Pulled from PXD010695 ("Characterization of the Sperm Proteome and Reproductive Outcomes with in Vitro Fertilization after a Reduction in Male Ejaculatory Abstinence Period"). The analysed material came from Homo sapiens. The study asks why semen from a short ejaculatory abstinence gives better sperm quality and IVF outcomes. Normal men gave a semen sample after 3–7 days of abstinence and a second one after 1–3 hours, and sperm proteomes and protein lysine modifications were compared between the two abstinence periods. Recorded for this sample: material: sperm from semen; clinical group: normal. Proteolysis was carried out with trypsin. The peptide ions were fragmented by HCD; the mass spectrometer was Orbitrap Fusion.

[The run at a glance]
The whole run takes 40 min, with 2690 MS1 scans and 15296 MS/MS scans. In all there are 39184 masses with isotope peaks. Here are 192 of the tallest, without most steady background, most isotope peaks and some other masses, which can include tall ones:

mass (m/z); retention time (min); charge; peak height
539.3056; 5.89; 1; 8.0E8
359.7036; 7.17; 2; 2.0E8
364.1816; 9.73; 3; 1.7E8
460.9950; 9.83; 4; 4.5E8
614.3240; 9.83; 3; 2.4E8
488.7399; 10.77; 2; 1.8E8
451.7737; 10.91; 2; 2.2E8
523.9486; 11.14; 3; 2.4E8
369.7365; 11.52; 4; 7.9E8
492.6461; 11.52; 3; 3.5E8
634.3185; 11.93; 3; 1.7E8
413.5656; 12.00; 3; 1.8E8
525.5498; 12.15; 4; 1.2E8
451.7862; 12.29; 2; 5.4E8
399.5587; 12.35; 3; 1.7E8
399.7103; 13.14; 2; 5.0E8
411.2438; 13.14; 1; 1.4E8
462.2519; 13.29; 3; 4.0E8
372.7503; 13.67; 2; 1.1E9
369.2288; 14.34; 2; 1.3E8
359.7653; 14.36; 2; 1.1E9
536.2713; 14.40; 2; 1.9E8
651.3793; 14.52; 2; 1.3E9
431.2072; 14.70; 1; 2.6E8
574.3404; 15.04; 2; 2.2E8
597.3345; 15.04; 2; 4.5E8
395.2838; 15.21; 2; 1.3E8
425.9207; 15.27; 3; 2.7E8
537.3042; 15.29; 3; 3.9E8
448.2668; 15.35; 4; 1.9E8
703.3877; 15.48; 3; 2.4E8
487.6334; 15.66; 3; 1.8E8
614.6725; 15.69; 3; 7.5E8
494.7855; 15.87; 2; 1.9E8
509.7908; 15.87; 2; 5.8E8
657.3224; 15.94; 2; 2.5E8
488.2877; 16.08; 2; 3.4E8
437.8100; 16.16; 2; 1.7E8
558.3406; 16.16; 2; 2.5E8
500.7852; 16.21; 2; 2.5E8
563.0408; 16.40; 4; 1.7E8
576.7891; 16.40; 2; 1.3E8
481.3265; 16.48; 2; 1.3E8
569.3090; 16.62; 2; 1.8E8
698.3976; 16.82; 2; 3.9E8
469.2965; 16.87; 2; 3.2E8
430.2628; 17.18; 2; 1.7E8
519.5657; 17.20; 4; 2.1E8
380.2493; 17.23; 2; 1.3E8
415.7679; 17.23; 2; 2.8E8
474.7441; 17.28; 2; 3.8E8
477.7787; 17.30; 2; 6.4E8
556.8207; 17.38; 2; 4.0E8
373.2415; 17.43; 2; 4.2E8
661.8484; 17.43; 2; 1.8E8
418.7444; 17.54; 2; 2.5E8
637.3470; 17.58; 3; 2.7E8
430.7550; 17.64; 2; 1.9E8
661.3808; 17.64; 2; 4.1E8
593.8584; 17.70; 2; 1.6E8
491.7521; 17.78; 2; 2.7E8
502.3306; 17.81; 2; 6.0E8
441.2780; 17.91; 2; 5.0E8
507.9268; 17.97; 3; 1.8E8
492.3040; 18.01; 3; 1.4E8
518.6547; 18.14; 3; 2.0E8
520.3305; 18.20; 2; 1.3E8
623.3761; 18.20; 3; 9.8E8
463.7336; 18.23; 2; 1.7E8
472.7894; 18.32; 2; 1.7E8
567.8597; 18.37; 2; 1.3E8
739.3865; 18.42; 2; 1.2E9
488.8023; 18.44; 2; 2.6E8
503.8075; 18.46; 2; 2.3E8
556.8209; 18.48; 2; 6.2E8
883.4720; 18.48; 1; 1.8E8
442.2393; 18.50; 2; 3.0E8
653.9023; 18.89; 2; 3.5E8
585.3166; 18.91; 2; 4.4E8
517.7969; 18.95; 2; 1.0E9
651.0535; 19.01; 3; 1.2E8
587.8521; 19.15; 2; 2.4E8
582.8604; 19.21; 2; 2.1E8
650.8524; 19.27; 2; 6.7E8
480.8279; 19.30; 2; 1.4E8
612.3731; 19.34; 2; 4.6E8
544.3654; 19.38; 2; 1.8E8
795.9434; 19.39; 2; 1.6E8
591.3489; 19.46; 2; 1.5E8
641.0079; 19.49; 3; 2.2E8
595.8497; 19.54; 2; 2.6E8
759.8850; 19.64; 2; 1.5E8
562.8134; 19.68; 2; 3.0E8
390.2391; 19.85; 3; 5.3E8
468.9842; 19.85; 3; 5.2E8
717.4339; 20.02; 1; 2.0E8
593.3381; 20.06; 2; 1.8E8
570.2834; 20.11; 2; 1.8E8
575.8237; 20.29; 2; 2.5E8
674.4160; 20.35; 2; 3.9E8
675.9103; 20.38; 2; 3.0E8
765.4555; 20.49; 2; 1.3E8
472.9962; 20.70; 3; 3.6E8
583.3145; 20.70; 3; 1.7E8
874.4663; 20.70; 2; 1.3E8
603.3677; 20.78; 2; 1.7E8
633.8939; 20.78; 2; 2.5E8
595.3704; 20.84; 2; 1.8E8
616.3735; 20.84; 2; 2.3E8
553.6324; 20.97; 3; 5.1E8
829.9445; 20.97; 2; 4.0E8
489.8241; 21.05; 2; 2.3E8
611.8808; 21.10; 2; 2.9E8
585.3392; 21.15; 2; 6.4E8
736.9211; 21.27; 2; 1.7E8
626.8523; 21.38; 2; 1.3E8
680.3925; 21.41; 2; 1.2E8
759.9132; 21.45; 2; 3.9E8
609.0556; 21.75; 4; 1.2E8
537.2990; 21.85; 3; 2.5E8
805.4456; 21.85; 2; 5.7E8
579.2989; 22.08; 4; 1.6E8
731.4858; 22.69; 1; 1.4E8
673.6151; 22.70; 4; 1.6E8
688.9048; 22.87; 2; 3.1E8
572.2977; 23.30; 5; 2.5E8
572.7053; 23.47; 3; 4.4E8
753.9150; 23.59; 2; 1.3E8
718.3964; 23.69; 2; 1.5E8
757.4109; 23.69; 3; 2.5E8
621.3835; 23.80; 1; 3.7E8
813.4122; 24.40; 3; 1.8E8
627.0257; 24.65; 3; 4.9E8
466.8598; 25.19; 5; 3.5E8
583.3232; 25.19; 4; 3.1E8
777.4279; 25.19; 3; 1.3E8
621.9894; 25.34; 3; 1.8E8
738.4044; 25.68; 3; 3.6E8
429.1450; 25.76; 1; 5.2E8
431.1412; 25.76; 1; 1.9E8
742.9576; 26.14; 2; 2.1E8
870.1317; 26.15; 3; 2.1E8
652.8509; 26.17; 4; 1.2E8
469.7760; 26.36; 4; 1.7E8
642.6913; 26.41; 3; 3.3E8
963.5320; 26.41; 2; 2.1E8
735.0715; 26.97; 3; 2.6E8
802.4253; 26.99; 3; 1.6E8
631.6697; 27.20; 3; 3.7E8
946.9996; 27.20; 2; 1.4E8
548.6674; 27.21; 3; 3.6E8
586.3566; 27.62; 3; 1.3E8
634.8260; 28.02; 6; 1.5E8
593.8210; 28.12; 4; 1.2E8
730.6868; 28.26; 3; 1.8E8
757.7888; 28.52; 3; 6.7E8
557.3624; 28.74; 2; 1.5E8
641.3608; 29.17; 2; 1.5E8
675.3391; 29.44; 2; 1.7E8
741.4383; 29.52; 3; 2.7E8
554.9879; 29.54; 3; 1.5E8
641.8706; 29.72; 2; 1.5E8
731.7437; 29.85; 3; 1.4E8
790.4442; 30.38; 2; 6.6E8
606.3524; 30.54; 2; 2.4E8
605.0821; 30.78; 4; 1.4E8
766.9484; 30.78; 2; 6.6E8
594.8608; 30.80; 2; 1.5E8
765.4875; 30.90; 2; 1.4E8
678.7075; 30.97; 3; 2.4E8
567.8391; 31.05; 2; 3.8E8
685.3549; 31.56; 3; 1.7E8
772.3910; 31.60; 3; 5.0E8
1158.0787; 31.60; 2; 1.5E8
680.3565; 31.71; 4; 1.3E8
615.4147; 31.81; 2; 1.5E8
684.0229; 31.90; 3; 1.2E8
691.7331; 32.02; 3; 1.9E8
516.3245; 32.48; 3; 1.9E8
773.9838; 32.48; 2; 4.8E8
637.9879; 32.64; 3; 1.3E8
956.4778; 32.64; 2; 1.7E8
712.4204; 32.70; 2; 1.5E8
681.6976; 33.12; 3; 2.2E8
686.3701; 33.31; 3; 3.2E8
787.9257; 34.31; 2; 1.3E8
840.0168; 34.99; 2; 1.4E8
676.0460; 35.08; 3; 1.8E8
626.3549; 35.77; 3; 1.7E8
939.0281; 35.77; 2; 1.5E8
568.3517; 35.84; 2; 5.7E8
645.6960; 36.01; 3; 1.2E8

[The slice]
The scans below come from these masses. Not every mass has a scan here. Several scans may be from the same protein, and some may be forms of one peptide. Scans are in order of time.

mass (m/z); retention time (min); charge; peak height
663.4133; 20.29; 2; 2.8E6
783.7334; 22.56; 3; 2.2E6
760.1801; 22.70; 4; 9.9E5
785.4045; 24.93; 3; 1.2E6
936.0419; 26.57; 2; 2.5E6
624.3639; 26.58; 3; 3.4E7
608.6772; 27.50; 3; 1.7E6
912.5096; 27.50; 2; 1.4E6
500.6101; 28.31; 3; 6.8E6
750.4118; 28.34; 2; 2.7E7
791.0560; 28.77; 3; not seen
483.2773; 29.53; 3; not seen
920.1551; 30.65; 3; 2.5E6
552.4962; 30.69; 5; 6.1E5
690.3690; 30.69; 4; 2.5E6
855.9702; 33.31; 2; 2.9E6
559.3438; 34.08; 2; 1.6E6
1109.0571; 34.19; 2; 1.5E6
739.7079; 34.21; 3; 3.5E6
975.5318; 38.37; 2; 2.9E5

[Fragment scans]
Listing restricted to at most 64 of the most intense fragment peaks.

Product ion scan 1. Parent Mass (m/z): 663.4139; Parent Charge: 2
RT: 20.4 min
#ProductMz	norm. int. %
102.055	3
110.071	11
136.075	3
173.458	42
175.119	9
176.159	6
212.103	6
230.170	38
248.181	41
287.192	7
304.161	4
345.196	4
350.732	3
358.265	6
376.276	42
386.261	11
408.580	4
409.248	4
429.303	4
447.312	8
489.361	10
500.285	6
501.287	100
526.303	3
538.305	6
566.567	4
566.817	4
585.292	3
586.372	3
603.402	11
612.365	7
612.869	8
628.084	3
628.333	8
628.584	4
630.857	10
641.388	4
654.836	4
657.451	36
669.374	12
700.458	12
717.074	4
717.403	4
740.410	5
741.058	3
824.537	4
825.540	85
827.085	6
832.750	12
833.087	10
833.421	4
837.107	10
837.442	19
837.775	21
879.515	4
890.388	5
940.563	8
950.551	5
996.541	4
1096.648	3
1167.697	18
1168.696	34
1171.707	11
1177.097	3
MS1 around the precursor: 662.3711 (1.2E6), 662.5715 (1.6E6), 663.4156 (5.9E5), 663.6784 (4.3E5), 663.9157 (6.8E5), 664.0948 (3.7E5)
First choice: (+229.16)-GVDPAPLAK(+229.16) (confident, 99%)
Identified fragments: cleaved tag at 230.170 | b1 at 287.192 | a2 at 358.265 | y1 at 376.276 | b2 at 386.261 | y2-H2O at 429.303 | y2 at 447.312 | b3 at 501.287 | y4 at 657.451 | b5 at 669.374 | y6 at 825.540 | b7 at 879.515 | y7 at 940.563 | b8 at 950.551

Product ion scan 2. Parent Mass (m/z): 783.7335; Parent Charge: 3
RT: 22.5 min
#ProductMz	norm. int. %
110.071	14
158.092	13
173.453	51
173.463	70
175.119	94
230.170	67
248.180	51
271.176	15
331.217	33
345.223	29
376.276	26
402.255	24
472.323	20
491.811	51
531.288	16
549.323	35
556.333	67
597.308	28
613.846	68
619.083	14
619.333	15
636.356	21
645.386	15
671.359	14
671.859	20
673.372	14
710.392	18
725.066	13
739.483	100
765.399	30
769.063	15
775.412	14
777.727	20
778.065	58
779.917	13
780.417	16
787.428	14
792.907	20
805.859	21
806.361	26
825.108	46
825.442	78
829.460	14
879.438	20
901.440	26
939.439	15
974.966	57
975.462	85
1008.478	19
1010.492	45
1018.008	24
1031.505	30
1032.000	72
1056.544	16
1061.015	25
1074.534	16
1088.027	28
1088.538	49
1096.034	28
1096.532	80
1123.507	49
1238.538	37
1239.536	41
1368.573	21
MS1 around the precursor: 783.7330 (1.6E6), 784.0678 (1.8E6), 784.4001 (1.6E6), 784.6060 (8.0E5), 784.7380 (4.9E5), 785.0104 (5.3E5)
First choice: (+229.16)-TAFSENEDDESRPAVALIR (confident, 99%)
Identified fragments: y1-NH3 at 158.092 | y1 at 175.119 | cleaved tag at 230.170 | y2-NH3 at 271.176 | b1 at 331.217 | b2 at 402.255 | y4 at 472.323 | y9(2+) at 491.811 | b3 at 549.323 | y10(2+) at 556.333 | y11(2+) at 613.846 | b4 at 636.356 | y12(2+) at 671.359 | y12(2+) isotope at 671.859 | y7 at 739.483 | b5 at 765.399 | precursor-H2O(3+) at 777.727 | precursor-NH3(3+) at 778.065 | y14(2+) at 792.907 | b12(2+) at 805.859 | b12(2+) isotope at 806.361 | b6 at 879.438 | b15(2+) at 939.439 | b16(2+) at 974.966 | b16(2+) isotope at 975.462 | b7 at 1008.478 | b17(2+) at 1031.505 | b17(2+) isotope at 1032.000 | b8 at 1123.507 | b9 at 1238.538 | b9 isotope at 1239.536

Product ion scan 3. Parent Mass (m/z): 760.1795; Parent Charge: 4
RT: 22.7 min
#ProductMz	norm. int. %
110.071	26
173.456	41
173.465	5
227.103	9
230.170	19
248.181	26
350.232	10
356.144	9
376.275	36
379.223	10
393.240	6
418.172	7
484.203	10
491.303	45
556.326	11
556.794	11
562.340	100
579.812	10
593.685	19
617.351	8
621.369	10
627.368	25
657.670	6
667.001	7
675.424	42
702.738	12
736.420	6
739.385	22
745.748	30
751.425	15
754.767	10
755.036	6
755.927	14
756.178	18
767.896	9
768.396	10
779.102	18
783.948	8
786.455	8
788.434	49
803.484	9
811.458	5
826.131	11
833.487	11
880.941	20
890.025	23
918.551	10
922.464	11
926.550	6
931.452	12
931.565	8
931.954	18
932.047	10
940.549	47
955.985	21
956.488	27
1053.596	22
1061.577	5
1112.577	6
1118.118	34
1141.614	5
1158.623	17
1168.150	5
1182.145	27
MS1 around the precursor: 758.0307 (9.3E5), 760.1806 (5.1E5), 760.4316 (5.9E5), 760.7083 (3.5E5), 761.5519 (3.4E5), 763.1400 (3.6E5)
First choice: (+229.16)-RLEEPEEPK(+229.16)VLTPEEQLADK(+229.16) (confident, 99%)
Identified fragments: int(EP) at 227.103 | cleaved tag at 230.170 | int(EEP) at 356.144 | y1 at 376.275 | b4(2+) at 379.223 | y5-H2O(2+) at 393.240 | int(PEEQ) at 484.203 | y2 at 491.303 | b7(2+) at 556.794 | y3 at 562.340 | y8(2+) at 579.812 | b11(3+) at 593.685 | b12(3+) at 627.368 | y4 at 675.424 | b14(3+) at 702.738 | y11(2+) at 736.420 | b15(3+) at 745.748 | precursor-NH3(4+) at 755.927 | precursor-NH3(4+) isotope at 756.178 | b9(2+) at 783.948 | y5-NH3 at 786.455 | b16(3+) at 788.434 | y5 at 803.484 | b17(3+) at 826.131 | b10(2+) at 833.487 | b11(2+) at 890.025 | b12(2+) at 940.549 | b14(2+) at 1053.596 | y7 at 1061.577 | b7 at 1112.577 | b15(2+) at 1118.118 | y8 at 1158.623 | b16(2+) at 1182.145

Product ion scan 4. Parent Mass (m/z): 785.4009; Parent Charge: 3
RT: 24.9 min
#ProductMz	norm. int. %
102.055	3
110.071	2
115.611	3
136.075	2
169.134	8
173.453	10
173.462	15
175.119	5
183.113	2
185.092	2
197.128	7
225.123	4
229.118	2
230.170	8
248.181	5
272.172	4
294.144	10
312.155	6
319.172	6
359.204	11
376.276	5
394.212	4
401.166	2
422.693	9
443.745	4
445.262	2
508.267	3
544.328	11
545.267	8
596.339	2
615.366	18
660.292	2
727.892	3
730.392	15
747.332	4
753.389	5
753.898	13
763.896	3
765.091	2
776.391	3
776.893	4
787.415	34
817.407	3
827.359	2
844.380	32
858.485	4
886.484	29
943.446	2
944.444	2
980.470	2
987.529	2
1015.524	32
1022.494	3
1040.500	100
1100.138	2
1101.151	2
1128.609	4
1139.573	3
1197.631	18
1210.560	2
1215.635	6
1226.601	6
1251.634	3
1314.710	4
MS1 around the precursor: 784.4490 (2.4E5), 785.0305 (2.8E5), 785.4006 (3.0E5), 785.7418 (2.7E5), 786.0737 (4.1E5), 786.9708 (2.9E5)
First choice: (+229.16)-QSVAN(+0.98)GVEISVPVPSDADSPR (probable, 90%)
Identified fragments: imm E at 102.055 | int(VP-CO) at 169.134 | y1 at 175.119 | int(PS) at 185.092 | int(VP) at 197.128 | int(VE) at 229.118 | cleaved tag at 230.170 | y2 at 272.172 | y3 at 359.204 | int(N(+0.98)GVE) at 401.166 | y8(2+) at 422.693 | b2 at 445.262 | b3 at 544.328 | y5 at 545.267 | b4 at 615.366 | y6 at 660.292 | b5 at 730.392 | y7 at 747.332 | b6 at 787.415 | y8-NH3 at 827.359 | y8 at 844.380 | a7 at 858.485 | b7 at 886.484 | y9 at 943.446 | y9 isotope at 944.444 | a8 at 987.529 | b8 at 1015.524 | y10-H2O at 1022.494 | y10 at 1040.500 | b9 at 1128.609 | y11 at 1139.573 | b10-H2O at 1197.631 | b10 at 1215.635 | y12 at 1226.601 | b11 at 1314.710

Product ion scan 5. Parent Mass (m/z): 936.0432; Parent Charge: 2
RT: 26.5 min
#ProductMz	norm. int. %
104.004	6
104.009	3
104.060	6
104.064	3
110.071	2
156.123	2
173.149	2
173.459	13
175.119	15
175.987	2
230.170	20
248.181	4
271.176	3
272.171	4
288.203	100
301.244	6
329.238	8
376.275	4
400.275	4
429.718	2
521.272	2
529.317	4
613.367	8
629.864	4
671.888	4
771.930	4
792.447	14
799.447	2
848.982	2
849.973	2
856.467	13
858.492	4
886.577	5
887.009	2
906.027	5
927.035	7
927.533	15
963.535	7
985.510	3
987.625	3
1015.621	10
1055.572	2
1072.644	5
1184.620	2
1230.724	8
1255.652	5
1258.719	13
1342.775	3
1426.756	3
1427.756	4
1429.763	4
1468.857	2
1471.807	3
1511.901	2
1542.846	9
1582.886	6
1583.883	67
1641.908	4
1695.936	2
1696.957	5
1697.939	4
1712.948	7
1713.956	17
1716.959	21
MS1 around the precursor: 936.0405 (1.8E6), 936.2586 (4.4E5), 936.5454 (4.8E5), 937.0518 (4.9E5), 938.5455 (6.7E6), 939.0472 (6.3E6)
First choice: (+229.16)-VAEK(+229.16)EGWPLDIR (confident, 99%)
Identified fragments: y1 at 175.119 | cleaved tag at 230.170 | y2-NH3 at 271.176 | y2 at 288.203 | a1 at 301.244 | b1 at 329.238 | b2 at 400.275 | b3 at 529.317 | y5 at 613.367 | b7(2+) at 629.864 | y9(2+) at 671.888 | y11(2+) at 771.930 | b10(2+) at 792.447 | y6 at 799.447 | b11(2+) at 848.982 | y7 at 856.467 | b4 at 886.577 | precursor-H2O(2+) at 927.035 | precursor-NH3(2+) at 927.533 | y8 at 985.510 | a5 at 987.625 | b5 at 1015.621 | b6 at 1072.644 | a7 at 1230.724 | b7 at 1258.719 | y9 at 1342.775 | b9 at 1468.857 | y10 at 1471.807 | y11 at 1542.846 | b10 at 1583.883 | b11 at 1696.957

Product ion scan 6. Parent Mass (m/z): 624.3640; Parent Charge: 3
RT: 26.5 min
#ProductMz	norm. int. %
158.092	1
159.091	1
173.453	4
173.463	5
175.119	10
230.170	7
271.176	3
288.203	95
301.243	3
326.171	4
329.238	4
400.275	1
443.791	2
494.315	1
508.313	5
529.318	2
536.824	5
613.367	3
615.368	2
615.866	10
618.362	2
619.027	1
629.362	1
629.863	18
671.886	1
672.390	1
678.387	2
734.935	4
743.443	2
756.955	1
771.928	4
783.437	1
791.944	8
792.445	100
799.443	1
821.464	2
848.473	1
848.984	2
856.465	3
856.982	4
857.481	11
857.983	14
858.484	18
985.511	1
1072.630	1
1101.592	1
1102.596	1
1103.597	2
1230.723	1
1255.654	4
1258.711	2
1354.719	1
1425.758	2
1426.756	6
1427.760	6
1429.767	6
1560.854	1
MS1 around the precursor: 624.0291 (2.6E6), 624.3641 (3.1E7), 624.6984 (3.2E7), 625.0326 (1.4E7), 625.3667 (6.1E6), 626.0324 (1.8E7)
Same neutral mass as scan 5, in a different charge state and at about the same time. Shared peaks include that scan's y1, y2, y5, y6, y7, y8, y9(2+) and y11(2+).
First choice: (+229.16)-VAEK(+229.16)EGWPLDIR (confident, 99%)
Identified fragments: y1-NH3 at 158.092 | imm W at 159.091 | y1 at 175.119 | cleaved tag at 230.170 | y2-NH3 at 271.176 | y2 at 288.203 | a1 at 301.243 | int(PLD) at 326.171 | b1 at 329.238 | b2 at 400.275 | b4(2+) at 443.791 | b5(2+) at 508.313 | b3 at 529.318 | b6(2+) at 536.824 | y5 at 613.367 | precursor-H2O(3+) at 618.362 | b7(2+) at 629.863 | y9(2+) at 671.886 | y9(2+) isotope at 672.390 | b8(2+) at 678.387 | b9(2+) at 734.935 | y11(2+) at 771.928 | b10-H2O(2+) at 783.437 | b10(2+) at 792.445 | y6 at 799.443 | b11(2+) at 848.984 | y7 at 856.465 | y8 at 985.511 | b6 at 1072.630 | a7 at 1230.723 | b7 at 1258.711

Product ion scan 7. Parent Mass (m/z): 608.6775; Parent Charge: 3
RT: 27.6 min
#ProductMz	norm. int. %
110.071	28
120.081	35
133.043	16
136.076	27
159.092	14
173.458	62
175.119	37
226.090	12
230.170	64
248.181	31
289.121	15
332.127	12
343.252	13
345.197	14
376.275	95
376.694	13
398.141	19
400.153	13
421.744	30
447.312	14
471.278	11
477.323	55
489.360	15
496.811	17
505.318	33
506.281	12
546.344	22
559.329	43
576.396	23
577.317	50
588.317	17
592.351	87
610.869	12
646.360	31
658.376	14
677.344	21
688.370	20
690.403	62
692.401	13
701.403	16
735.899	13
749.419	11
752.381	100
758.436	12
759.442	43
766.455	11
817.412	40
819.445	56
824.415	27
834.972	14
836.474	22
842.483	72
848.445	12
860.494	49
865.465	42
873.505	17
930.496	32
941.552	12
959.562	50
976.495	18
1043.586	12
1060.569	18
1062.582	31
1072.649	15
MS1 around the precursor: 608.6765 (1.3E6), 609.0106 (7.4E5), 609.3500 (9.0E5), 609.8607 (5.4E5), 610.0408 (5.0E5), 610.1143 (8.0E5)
First choice: (+229.16)-ITN(+0.98)SLTVLC(+57.02)SEK(+229.16) (confident, 98%)
Identified fragments: imm C(cam) at 133.043 | cleaved tag at 230.170 | b1 at 343.252 | y1 at 376.275 | y4(2+) at 376.694 | y2 at 505.318 | b3 at 559.329 | y3 at 592.351 | b4 at 646.360 | y4 at 752.381 | b5 at 759.442 | b6-H2O at 842.483 | y5-NH3 at 848.445 | b6 at 860.494 | y5 at 865.465 | b7-H2O at 941.552 | b7 at 959.562 | b8 at 1072.649

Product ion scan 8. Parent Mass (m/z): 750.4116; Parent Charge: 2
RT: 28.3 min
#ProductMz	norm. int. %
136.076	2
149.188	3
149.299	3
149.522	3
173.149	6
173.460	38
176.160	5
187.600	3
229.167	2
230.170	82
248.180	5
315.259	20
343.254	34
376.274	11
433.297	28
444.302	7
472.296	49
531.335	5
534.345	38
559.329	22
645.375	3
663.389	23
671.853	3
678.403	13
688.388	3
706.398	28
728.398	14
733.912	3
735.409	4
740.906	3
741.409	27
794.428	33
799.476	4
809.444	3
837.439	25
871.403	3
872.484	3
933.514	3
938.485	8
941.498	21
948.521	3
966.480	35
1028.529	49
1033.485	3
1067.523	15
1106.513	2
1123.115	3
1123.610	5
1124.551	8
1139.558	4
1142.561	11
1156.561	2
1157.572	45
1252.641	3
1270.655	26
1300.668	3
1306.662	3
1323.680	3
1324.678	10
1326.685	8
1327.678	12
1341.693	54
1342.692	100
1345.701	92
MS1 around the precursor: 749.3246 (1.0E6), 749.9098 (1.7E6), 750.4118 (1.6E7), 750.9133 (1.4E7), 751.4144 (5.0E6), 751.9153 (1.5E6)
First choice: (+229.16)-LESFMETGK(+229.16) (confident, 99%)
Identified fragments: cleaved tag at 230.170 | a1 at 315.259 | b1 at 343.254 | y1 at 376.274 | y2 at 433.297 | a2 at 444.302 | b2 at 472.296 | a3 at 531.335 | y3 at 534.345 | b3 at 559.329 | y4-H2O at 645.375 | y4 at 663.389 | a4 at 678.403 | b4-H2O at 688.388 | b4 at 706.398 | precursor-H2O(2+) at 741.409 | y5 at 794.428 | a5 at 809.444 | b5 at 837.439 | a6 at 938.485 | y6 at 941.498 | b6 at 966.480 | y7 at 1028.529 | b7 at 1067.523 | b8 at 1124.551 | y8-H2O at 1139.558 | y8 at 1157.572

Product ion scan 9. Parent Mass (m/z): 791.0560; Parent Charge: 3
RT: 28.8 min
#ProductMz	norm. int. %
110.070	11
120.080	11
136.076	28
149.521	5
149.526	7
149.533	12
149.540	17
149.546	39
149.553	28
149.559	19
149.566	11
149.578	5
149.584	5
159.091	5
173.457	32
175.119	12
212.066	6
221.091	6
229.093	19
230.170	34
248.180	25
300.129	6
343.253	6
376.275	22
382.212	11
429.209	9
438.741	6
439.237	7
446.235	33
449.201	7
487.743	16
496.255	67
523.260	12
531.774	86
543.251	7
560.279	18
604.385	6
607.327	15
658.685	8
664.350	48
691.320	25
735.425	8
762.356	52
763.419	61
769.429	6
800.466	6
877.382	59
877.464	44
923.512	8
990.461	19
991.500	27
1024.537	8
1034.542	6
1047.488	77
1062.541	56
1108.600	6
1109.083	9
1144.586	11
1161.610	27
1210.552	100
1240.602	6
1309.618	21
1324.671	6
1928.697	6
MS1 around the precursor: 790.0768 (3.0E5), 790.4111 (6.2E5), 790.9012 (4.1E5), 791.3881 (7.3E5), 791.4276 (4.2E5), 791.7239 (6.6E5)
First choice: (+229.16)-ETFGVNNAVYGIDAMNPSSR (confident, 99%)
Identified fragments: imm F at 120.080 | imm Y at 136.076 | y1 at 175.119 | int(YG) at 221.091 | int(NN) at 229.093 | cleaved tag at 230.170 | int(NNA) at 300.129 | y4-NH3 at 429.209 | y4 at 446.235 | int(YGID) at 449.201 | y5-NH3 at 543.251 | y5 at 560.279 | b3 at 607.327 | b4 at 664.350 | y6 at 691.320 | a5 at 735.425 | y7 at 762.356 | b5 at 763.419 | y8 at 877.382 | b6 at 877.464 | y9 at 990.461 | b7 at 991.500 | a8 at 1034.542 | y10 at 1047.488 | b8 at 1062.541 | b9-NH3 at 1144.586 | b9 at 1161.610 | y11 at 1210.552 | y12 at 1309.618 | b10 at 1324.671

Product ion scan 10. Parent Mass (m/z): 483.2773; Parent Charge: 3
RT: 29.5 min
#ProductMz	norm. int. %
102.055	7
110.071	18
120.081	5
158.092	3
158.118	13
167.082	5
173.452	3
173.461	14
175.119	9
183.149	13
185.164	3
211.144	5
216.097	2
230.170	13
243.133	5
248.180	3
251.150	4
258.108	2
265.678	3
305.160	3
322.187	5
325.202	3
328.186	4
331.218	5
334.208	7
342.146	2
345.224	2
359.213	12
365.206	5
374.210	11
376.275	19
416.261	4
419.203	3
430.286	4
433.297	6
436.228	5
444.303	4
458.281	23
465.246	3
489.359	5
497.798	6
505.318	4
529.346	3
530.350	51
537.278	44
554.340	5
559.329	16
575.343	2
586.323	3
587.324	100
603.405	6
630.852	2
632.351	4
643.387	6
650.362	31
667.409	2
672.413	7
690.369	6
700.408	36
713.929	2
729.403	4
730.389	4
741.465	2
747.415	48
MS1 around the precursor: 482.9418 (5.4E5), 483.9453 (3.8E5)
First choice: (+229.16)-EVELPLTNFR selected as M+1 (confident, 99%)
Identified fragments: imm E at 102.055 | imm F at 120.081 | y1-NH3 at 158.092 | y1 at 175.119 | int(LP-CO) at 183.149 | int(LP) at 211.144 | int(TN) at 216.097 | cleaved tag at 230.170 | int(EL) at 243.133 | y2-NH3 at 305.160 | y2 at 322.187 | a1 at 331.218 | b1 at 359.213 | y6-H2O(2+) at 365.206 | y6(2+) at 374.210 | y3-NH3 at 419.203 | a2 at 430.286 | y3 at 436.228 | b2 at 458.281 | y4 at 537.278 | a3 at 559.329 | b3 at 587.324 | y5-H2O at 632.351 | y5 at 650.362 | a4 at 672.413 | b4 at 700.408 | y6-H2O at 729.403 | y6-NH3 at 730.389 | y6 at 747.415

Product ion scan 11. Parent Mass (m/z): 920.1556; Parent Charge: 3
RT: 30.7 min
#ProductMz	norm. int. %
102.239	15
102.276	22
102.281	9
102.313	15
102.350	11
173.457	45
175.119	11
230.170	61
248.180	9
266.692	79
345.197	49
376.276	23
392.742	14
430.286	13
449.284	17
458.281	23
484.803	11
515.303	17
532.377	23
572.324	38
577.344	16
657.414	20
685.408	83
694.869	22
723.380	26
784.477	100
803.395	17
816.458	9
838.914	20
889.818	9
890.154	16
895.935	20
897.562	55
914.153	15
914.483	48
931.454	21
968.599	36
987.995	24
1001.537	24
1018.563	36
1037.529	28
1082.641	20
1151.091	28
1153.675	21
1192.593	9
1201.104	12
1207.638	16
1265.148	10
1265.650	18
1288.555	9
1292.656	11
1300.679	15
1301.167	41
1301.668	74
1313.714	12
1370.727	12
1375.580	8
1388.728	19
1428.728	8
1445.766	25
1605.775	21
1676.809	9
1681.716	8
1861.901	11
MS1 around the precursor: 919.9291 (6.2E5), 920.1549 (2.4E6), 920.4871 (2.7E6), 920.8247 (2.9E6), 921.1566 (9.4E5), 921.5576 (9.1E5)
First choice: (+229.16)-DLGGIVLANAC(+57.02)GPC(+57.02)IGQWDRK(+229.16) (confident, 99%)
Identified fragments: cleaved tag at 230.170 | y2(2+) at 266.692 | b1 at 345.197 | y1 at 376.276 | a2 at 430.286 | b2 at 458.281 | b3 at 515.303 | y2 at 532.377 | b4 at 572.324 | a5 at 657.414 | b5 at 685.408 | y9(2+) at 694.869 | y10(2+) at 723.380 | b6 at 784.477 | y11(2+) at 803.395 | y4-NH3 at 816.458 | y12(2+) at 838.914 | y13(2+) at 895.935 | b7 at 897.562 | precursor-H2O(3+) at 914.153 | precursor-NH3(3+) at 914.483 | y14(2+) at 931.454 | b8 at 968.599 | y15(2+) at 987.995 | y6-NH3 at 1001.537 | y6 at 1018.563 | y16(2+) at 1037.529 | b9 at 1082.641 | y19(2+) at 1151.091 | b10 at 1153.675 | y20(2+) at 1207.638 | b11 at 1313.714 | b12 at 1370.727 | y9 at 1388.728 | y10-NH3 at 1428.728 | y11 at 1605.775 | y12 at 1676.809 | y14 at 1861.901

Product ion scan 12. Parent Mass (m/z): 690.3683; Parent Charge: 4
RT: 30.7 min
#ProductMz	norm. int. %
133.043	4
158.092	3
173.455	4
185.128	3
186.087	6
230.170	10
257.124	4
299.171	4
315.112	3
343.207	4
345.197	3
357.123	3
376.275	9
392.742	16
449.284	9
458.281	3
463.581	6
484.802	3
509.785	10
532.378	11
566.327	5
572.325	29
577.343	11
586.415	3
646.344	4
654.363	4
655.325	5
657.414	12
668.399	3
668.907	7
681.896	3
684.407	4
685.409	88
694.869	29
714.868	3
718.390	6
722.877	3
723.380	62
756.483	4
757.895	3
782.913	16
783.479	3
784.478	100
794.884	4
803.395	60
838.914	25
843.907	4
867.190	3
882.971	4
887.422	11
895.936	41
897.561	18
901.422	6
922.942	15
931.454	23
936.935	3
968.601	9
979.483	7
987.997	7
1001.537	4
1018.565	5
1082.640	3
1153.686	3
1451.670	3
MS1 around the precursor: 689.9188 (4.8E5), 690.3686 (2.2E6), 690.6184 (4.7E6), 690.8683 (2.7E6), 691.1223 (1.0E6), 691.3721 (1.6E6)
The same neutral mass as scan 11, at another charge and at about the same time. The peaks in common include scan 11's y6, y9(2+), y10(2+), y11(2+), y12(2+), y13(2+), y14(2+) and y15(2+).
First choice: (+229.16)-DLGGIVLANAC(+57.02)GPC(+57.02)IGQWDRK(+229.16) (confident, 99%)
Identified fragments: imm C(cam) at 133.043 | int(AN-CO) at 158.092 | int(LA) at 185.128 | int(AN) at 186.087 | cleaved tag at 230.170 | int(ANA) at 257.124 | int(LAN) at 299.171 | int(C(+57.02)GP) at 315.112 | b1 at 345.197 | y1 at 376.275 | b2 at 458.281 | y9(3+) at 463.581 | y6(2+) at 509.785 | y2 at 532.378 | y7(2+) at 566.327 | b4 at 572.325 | y8(2+) at 646.344 | a5 at 657.414 | b5 at 685.409 | y9(2+) at 694.869 | y10-NH3(2+) at 714.868 | y10(2+) at 723.380 | a6 at 756.483 | b6 at 784.478 | y11-NH3(2+) at 794.884 | y11(2+) at 803.395 | y12(2+) at 838.914 | y13-NH3(2+) at 887.422 | y13(2+) at 895.936 | b7 at 897.561 | y14-NH3(2+) at 922.942 | y14(2+) at 931.454 | b8 at 968.601 | y15-NH3(2+) at 979.483 | y15(2+) at 987.997 | y6-NH3 at 1001.537 | y6 at 1018.565 | b9 at 1082.640 | b10 at 1153.686

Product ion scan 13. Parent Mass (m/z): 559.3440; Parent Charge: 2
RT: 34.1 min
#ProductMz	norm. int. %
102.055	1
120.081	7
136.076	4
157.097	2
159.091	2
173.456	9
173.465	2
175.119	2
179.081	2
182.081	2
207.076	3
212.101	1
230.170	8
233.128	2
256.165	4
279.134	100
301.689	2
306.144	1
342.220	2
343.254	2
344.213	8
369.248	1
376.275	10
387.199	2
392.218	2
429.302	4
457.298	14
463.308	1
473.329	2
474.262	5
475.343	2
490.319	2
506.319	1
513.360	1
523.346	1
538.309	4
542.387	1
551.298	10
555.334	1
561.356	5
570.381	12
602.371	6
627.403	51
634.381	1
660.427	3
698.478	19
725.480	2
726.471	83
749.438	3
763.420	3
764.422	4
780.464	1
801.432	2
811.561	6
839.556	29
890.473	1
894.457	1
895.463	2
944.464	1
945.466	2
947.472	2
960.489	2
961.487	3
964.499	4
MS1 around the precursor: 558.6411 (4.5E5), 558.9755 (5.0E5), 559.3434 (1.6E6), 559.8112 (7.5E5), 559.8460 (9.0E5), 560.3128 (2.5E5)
First choice: (+229.16)-NIIGVIPY (confident, 99%)
Identified fragments: imm Y at 136.076 | int(GV) at 157.097 | y1 at 182.081 | cleaved tag at 230.170 | y2 at 279.134 | b1 at 344.213 | y3 at 392.218 | a2 at 429.302 | b2 at 457.298 | a3 at 542.387 | b3 at 570.381 | b4 at 627.403 | a5 at 698.478 | b5 at 726.471 | a6 at 811.561 | b6 at 839.556

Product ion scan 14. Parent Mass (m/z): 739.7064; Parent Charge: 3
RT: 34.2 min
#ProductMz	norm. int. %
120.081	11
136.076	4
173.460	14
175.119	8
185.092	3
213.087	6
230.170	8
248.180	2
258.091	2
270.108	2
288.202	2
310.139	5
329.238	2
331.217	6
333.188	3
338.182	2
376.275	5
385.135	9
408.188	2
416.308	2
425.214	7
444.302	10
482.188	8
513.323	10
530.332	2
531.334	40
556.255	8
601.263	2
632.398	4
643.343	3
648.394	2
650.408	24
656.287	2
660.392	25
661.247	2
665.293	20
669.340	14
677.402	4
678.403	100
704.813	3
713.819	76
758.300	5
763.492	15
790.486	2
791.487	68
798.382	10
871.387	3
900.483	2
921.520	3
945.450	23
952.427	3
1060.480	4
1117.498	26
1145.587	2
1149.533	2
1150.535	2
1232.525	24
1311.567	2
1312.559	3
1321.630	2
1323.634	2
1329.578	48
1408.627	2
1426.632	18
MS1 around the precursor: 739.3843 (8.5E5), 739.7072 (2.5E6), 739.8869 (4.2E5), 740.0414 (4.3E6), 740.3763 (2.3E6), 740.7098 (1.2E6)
First choice: (+229.16)-TISFIPPDGDFELMSYR (confident, 99%)
Identified fragments: imm F at 120.081 | imm Y at 136.076 | y1 at 175.119 | int(PD-CO) at 185.092 | int(PD) at 213.087 | cleaved tag at 230.170 | int(PDG) at 270.108 | int(PPD) at 310.139 | b1 at 331.217 | y2 at 338.182 | int(PDGD) at 385.135 | y3-NH3 at 408.188 | a2 at 416.308 | y3 at 425.214 | b2 at 444.302 | int(PPDGD) at 482.188 | b3-H2O at 513.323 | b3 at 531.334 | y4 at 556.255 | a4 at 650.408 | y11-H2O(2+) at 656.287 | b4-H2O at 660.392 | int(PDGDFE) at 661.247 | y11(2+) at 665.293 | y5 at 669.340 | b4 at 678.403 | y12-H2O(2+) at 704.813 | y12(2+) at 713.819 | a5 at 763.492 | b5 at 791.487 | y6 at 798.382 | y7 at 945.450 | y8 at 1060.480 | y9 at 1117.498 | y10 at 1232.525 | y11-H2O at 1311.567 | y11-NH3 at 1312.559 | y11 at 1329.578 | y12-H2O at 1408.627 | y12 at 1426.632

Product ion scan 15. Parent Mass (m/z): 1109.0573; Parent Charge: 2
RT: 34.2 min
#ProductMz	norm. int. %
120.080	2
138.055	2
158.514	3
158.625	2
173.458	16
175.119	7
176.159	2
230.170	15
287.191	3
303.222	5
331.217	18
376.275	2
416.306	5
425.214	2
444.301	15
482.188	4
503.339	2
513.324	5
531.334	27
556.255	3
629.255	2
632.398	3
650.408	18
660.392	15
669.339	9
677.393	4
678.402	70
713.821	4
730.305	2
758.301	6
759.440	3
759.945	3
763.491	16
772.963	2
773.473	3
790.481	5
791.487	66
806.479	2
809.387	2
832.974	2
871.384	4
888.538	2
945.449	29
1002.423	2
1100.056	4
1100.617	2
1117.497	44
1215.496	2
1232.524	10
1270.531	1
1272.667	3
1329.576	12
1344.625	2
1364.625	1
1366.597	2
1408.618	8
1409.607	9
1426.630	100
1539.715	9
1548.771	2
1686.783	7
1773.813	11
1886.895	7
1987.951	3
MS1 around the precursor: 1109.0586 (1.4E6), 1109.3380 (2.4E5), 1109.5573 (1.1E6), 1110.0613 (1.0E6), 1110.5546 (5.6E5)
Same neutral mass as scan 14, in a different charge state and at about the same time. Shared peaks include that scan's y4, y5, y7, y9, y10, y11, y12 and y12(2+).
First choice: (+229.16)-TISFIPPDGDFELMSYR (confident, 99%)
Identified fragments: imm F at 120.080 | y1 at 175.119 | cleaved tag at 230.170 | a1 at 303.222 | b1 at 331.217 | a2 at 416.306 | y3 at 425.214 | b2 at 444.301 | int(PPDGD) at 482.188 | a3 at 503.339 | b3-H2O at 513.324 | b3 at 531.334 | y4 at 556.255 | int(PPDGDF) at 629.255 | a4 at 650.408 | b4-H2O at 660.392 | y5 at 669.339 | b4 at 678.402 | y12(2+) at 713.821 | a5 at 763.491 | b5-H2O at 773.473 | b5 at 791.487 | b6 at 888.538 | y7 at 945.449 | precursor-H2O(2+) at 1100.056 | b8 at 1100.617 | y9 at 1117.497 | y10-NH3 at 1215.496 | y10 at 1232.524 | b10 at 1272.667 | y11 at 1329.576 | y12-H2O at 1408.618 | y12-NH3 at 1409.607 | y12 at 1426.630 | y13 at 1539.715 | b12 at 1548.771 | y14 at 1686.783 | y15 at 1773.813 | y16 at 1886.895

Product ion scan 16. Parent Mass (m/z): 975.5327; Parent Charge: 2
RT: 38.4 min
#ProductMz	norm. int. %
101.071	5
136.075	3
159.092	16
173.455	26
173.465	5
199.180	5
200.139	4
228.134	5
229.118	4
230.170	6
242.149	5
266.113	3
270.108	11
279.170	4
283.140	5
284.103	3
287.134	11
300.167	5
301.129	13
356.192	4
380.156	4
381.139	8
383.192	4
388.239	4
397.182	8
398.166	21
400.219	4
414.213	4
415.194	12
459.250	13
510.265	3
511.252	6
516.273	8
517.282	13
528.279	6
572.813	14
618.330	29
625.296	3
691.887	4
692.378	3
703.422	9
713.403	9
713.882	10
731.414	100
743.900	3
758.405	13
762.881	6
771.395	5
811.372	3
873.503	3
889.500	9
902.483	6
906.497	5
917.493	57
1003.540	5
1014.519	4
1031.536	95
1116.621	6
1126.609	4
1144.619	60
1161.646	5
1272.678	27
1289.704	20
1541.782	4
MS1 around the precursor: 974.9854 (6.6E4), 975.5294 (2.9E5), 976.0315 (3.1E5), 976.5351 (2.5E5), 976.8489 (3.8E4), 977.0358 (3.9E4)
First choice: no peptide assigned

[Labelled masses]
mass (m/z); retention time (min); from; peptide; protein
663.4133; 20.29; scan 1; (+229.16)-GVDPAPLAK(+229.16); HECTD1
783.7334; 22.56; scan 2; (+229.16)-TAFSENEDDESRPAVALIR; HECTD1
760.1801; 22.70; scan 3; (+229.16)-RLEEPEEPK(+229.16)VLTPEEQLADK(+229.16); EIF3J
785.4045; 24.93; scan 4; (+229.16)-QSVAN(+0.98)GVEISVPVPSDADSPR; AP1M2
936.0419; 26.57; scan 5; (+229.16)-VAEK(+229.16)EGWPLDIR; ACO2
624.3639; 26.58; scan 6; (+229.16)-VAEK(+229.16)EGWPLDIR; ACO2
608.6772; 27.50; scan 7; (+229.16)-ITN(+0.98)SLTVLC(+57.02)SEK(+229.16); EIF3J
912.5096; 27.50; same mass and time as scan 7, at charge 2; (+229.16)-ITN(+0.98)SLTVLC(+57.02)SEK(+229.16); EIF3J
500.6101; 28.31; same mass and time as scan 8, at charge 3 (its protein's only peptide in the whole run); (+229.16)-LESFMETGK(+229.16); PRKRA (rests on one peptide)
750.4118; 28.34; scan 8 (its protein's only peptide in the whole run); (+229.16)-LESFMETGK(+229.16); PRKRA (rests on one peptide)
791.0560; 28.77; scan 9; (+229.16)-ETFGVNNAVYGIDAMNPSSR; EIF3J
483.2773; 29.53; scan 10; (+229.16)-EVELPLTNFR selected as M+1; HECTD1
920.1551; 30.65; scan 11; (+229.16)-DLGGIVLANAC(+57.02)GPC(+57.02)IGQWDRK(+229.16); ACO2
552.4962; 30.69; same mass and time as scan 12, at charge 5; (+229.16)-DLGGIVLANAC(+57.02)GPC(+57.02)IGQWDRK(+229.16); ACO2
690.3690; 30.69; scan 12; (+229.16)-DLGGIVLANAC(+57.02)GPC(+57.02)IGQWDRK(+229.16); ACO2
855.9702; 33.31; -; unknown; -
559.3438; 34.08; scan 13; (+229.16)-NIIGVIPY; PRPSAP1
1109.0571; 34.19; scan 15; (+229.16)-TISFIPPDGDFELMSYR; AP1M2
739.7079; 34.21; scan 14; (+229.16)-TISFIPPDGDFELMSYR; AP1M2
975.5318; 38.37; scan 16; unknown; -

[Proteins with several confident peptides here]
- Scans 1, 2 and 10: 3 peptides of E3 ubiquitin-protein ligase HECTD1 (HECTD1, Q9ULT8). These scans cover residues 221-229, 948-966 and 1831-1840 of its 2610 residues.
- Scans 3, 7 and 9: 3 peptides of Eukaryotic translation initiation factor 3 subunit J (EIF3J, O75822). These scans cover residues 98-117, 134-153 and 199-210 of its 258 residues.
- Scans 4, 14 and 15: 2 peptides of AP-1 complex subunit mu-2 (AP1M2, Q9Y6Q5). These scans cover residues 252-268 and 304-324 of its 423 residues.
- Scans 5, 6, 11 and 12: 2 peptides of Aconitate hydratase, mitochondrial (ACO2, Q99798). These scans cover residues 367-378 and 438-458 of its 780 residues.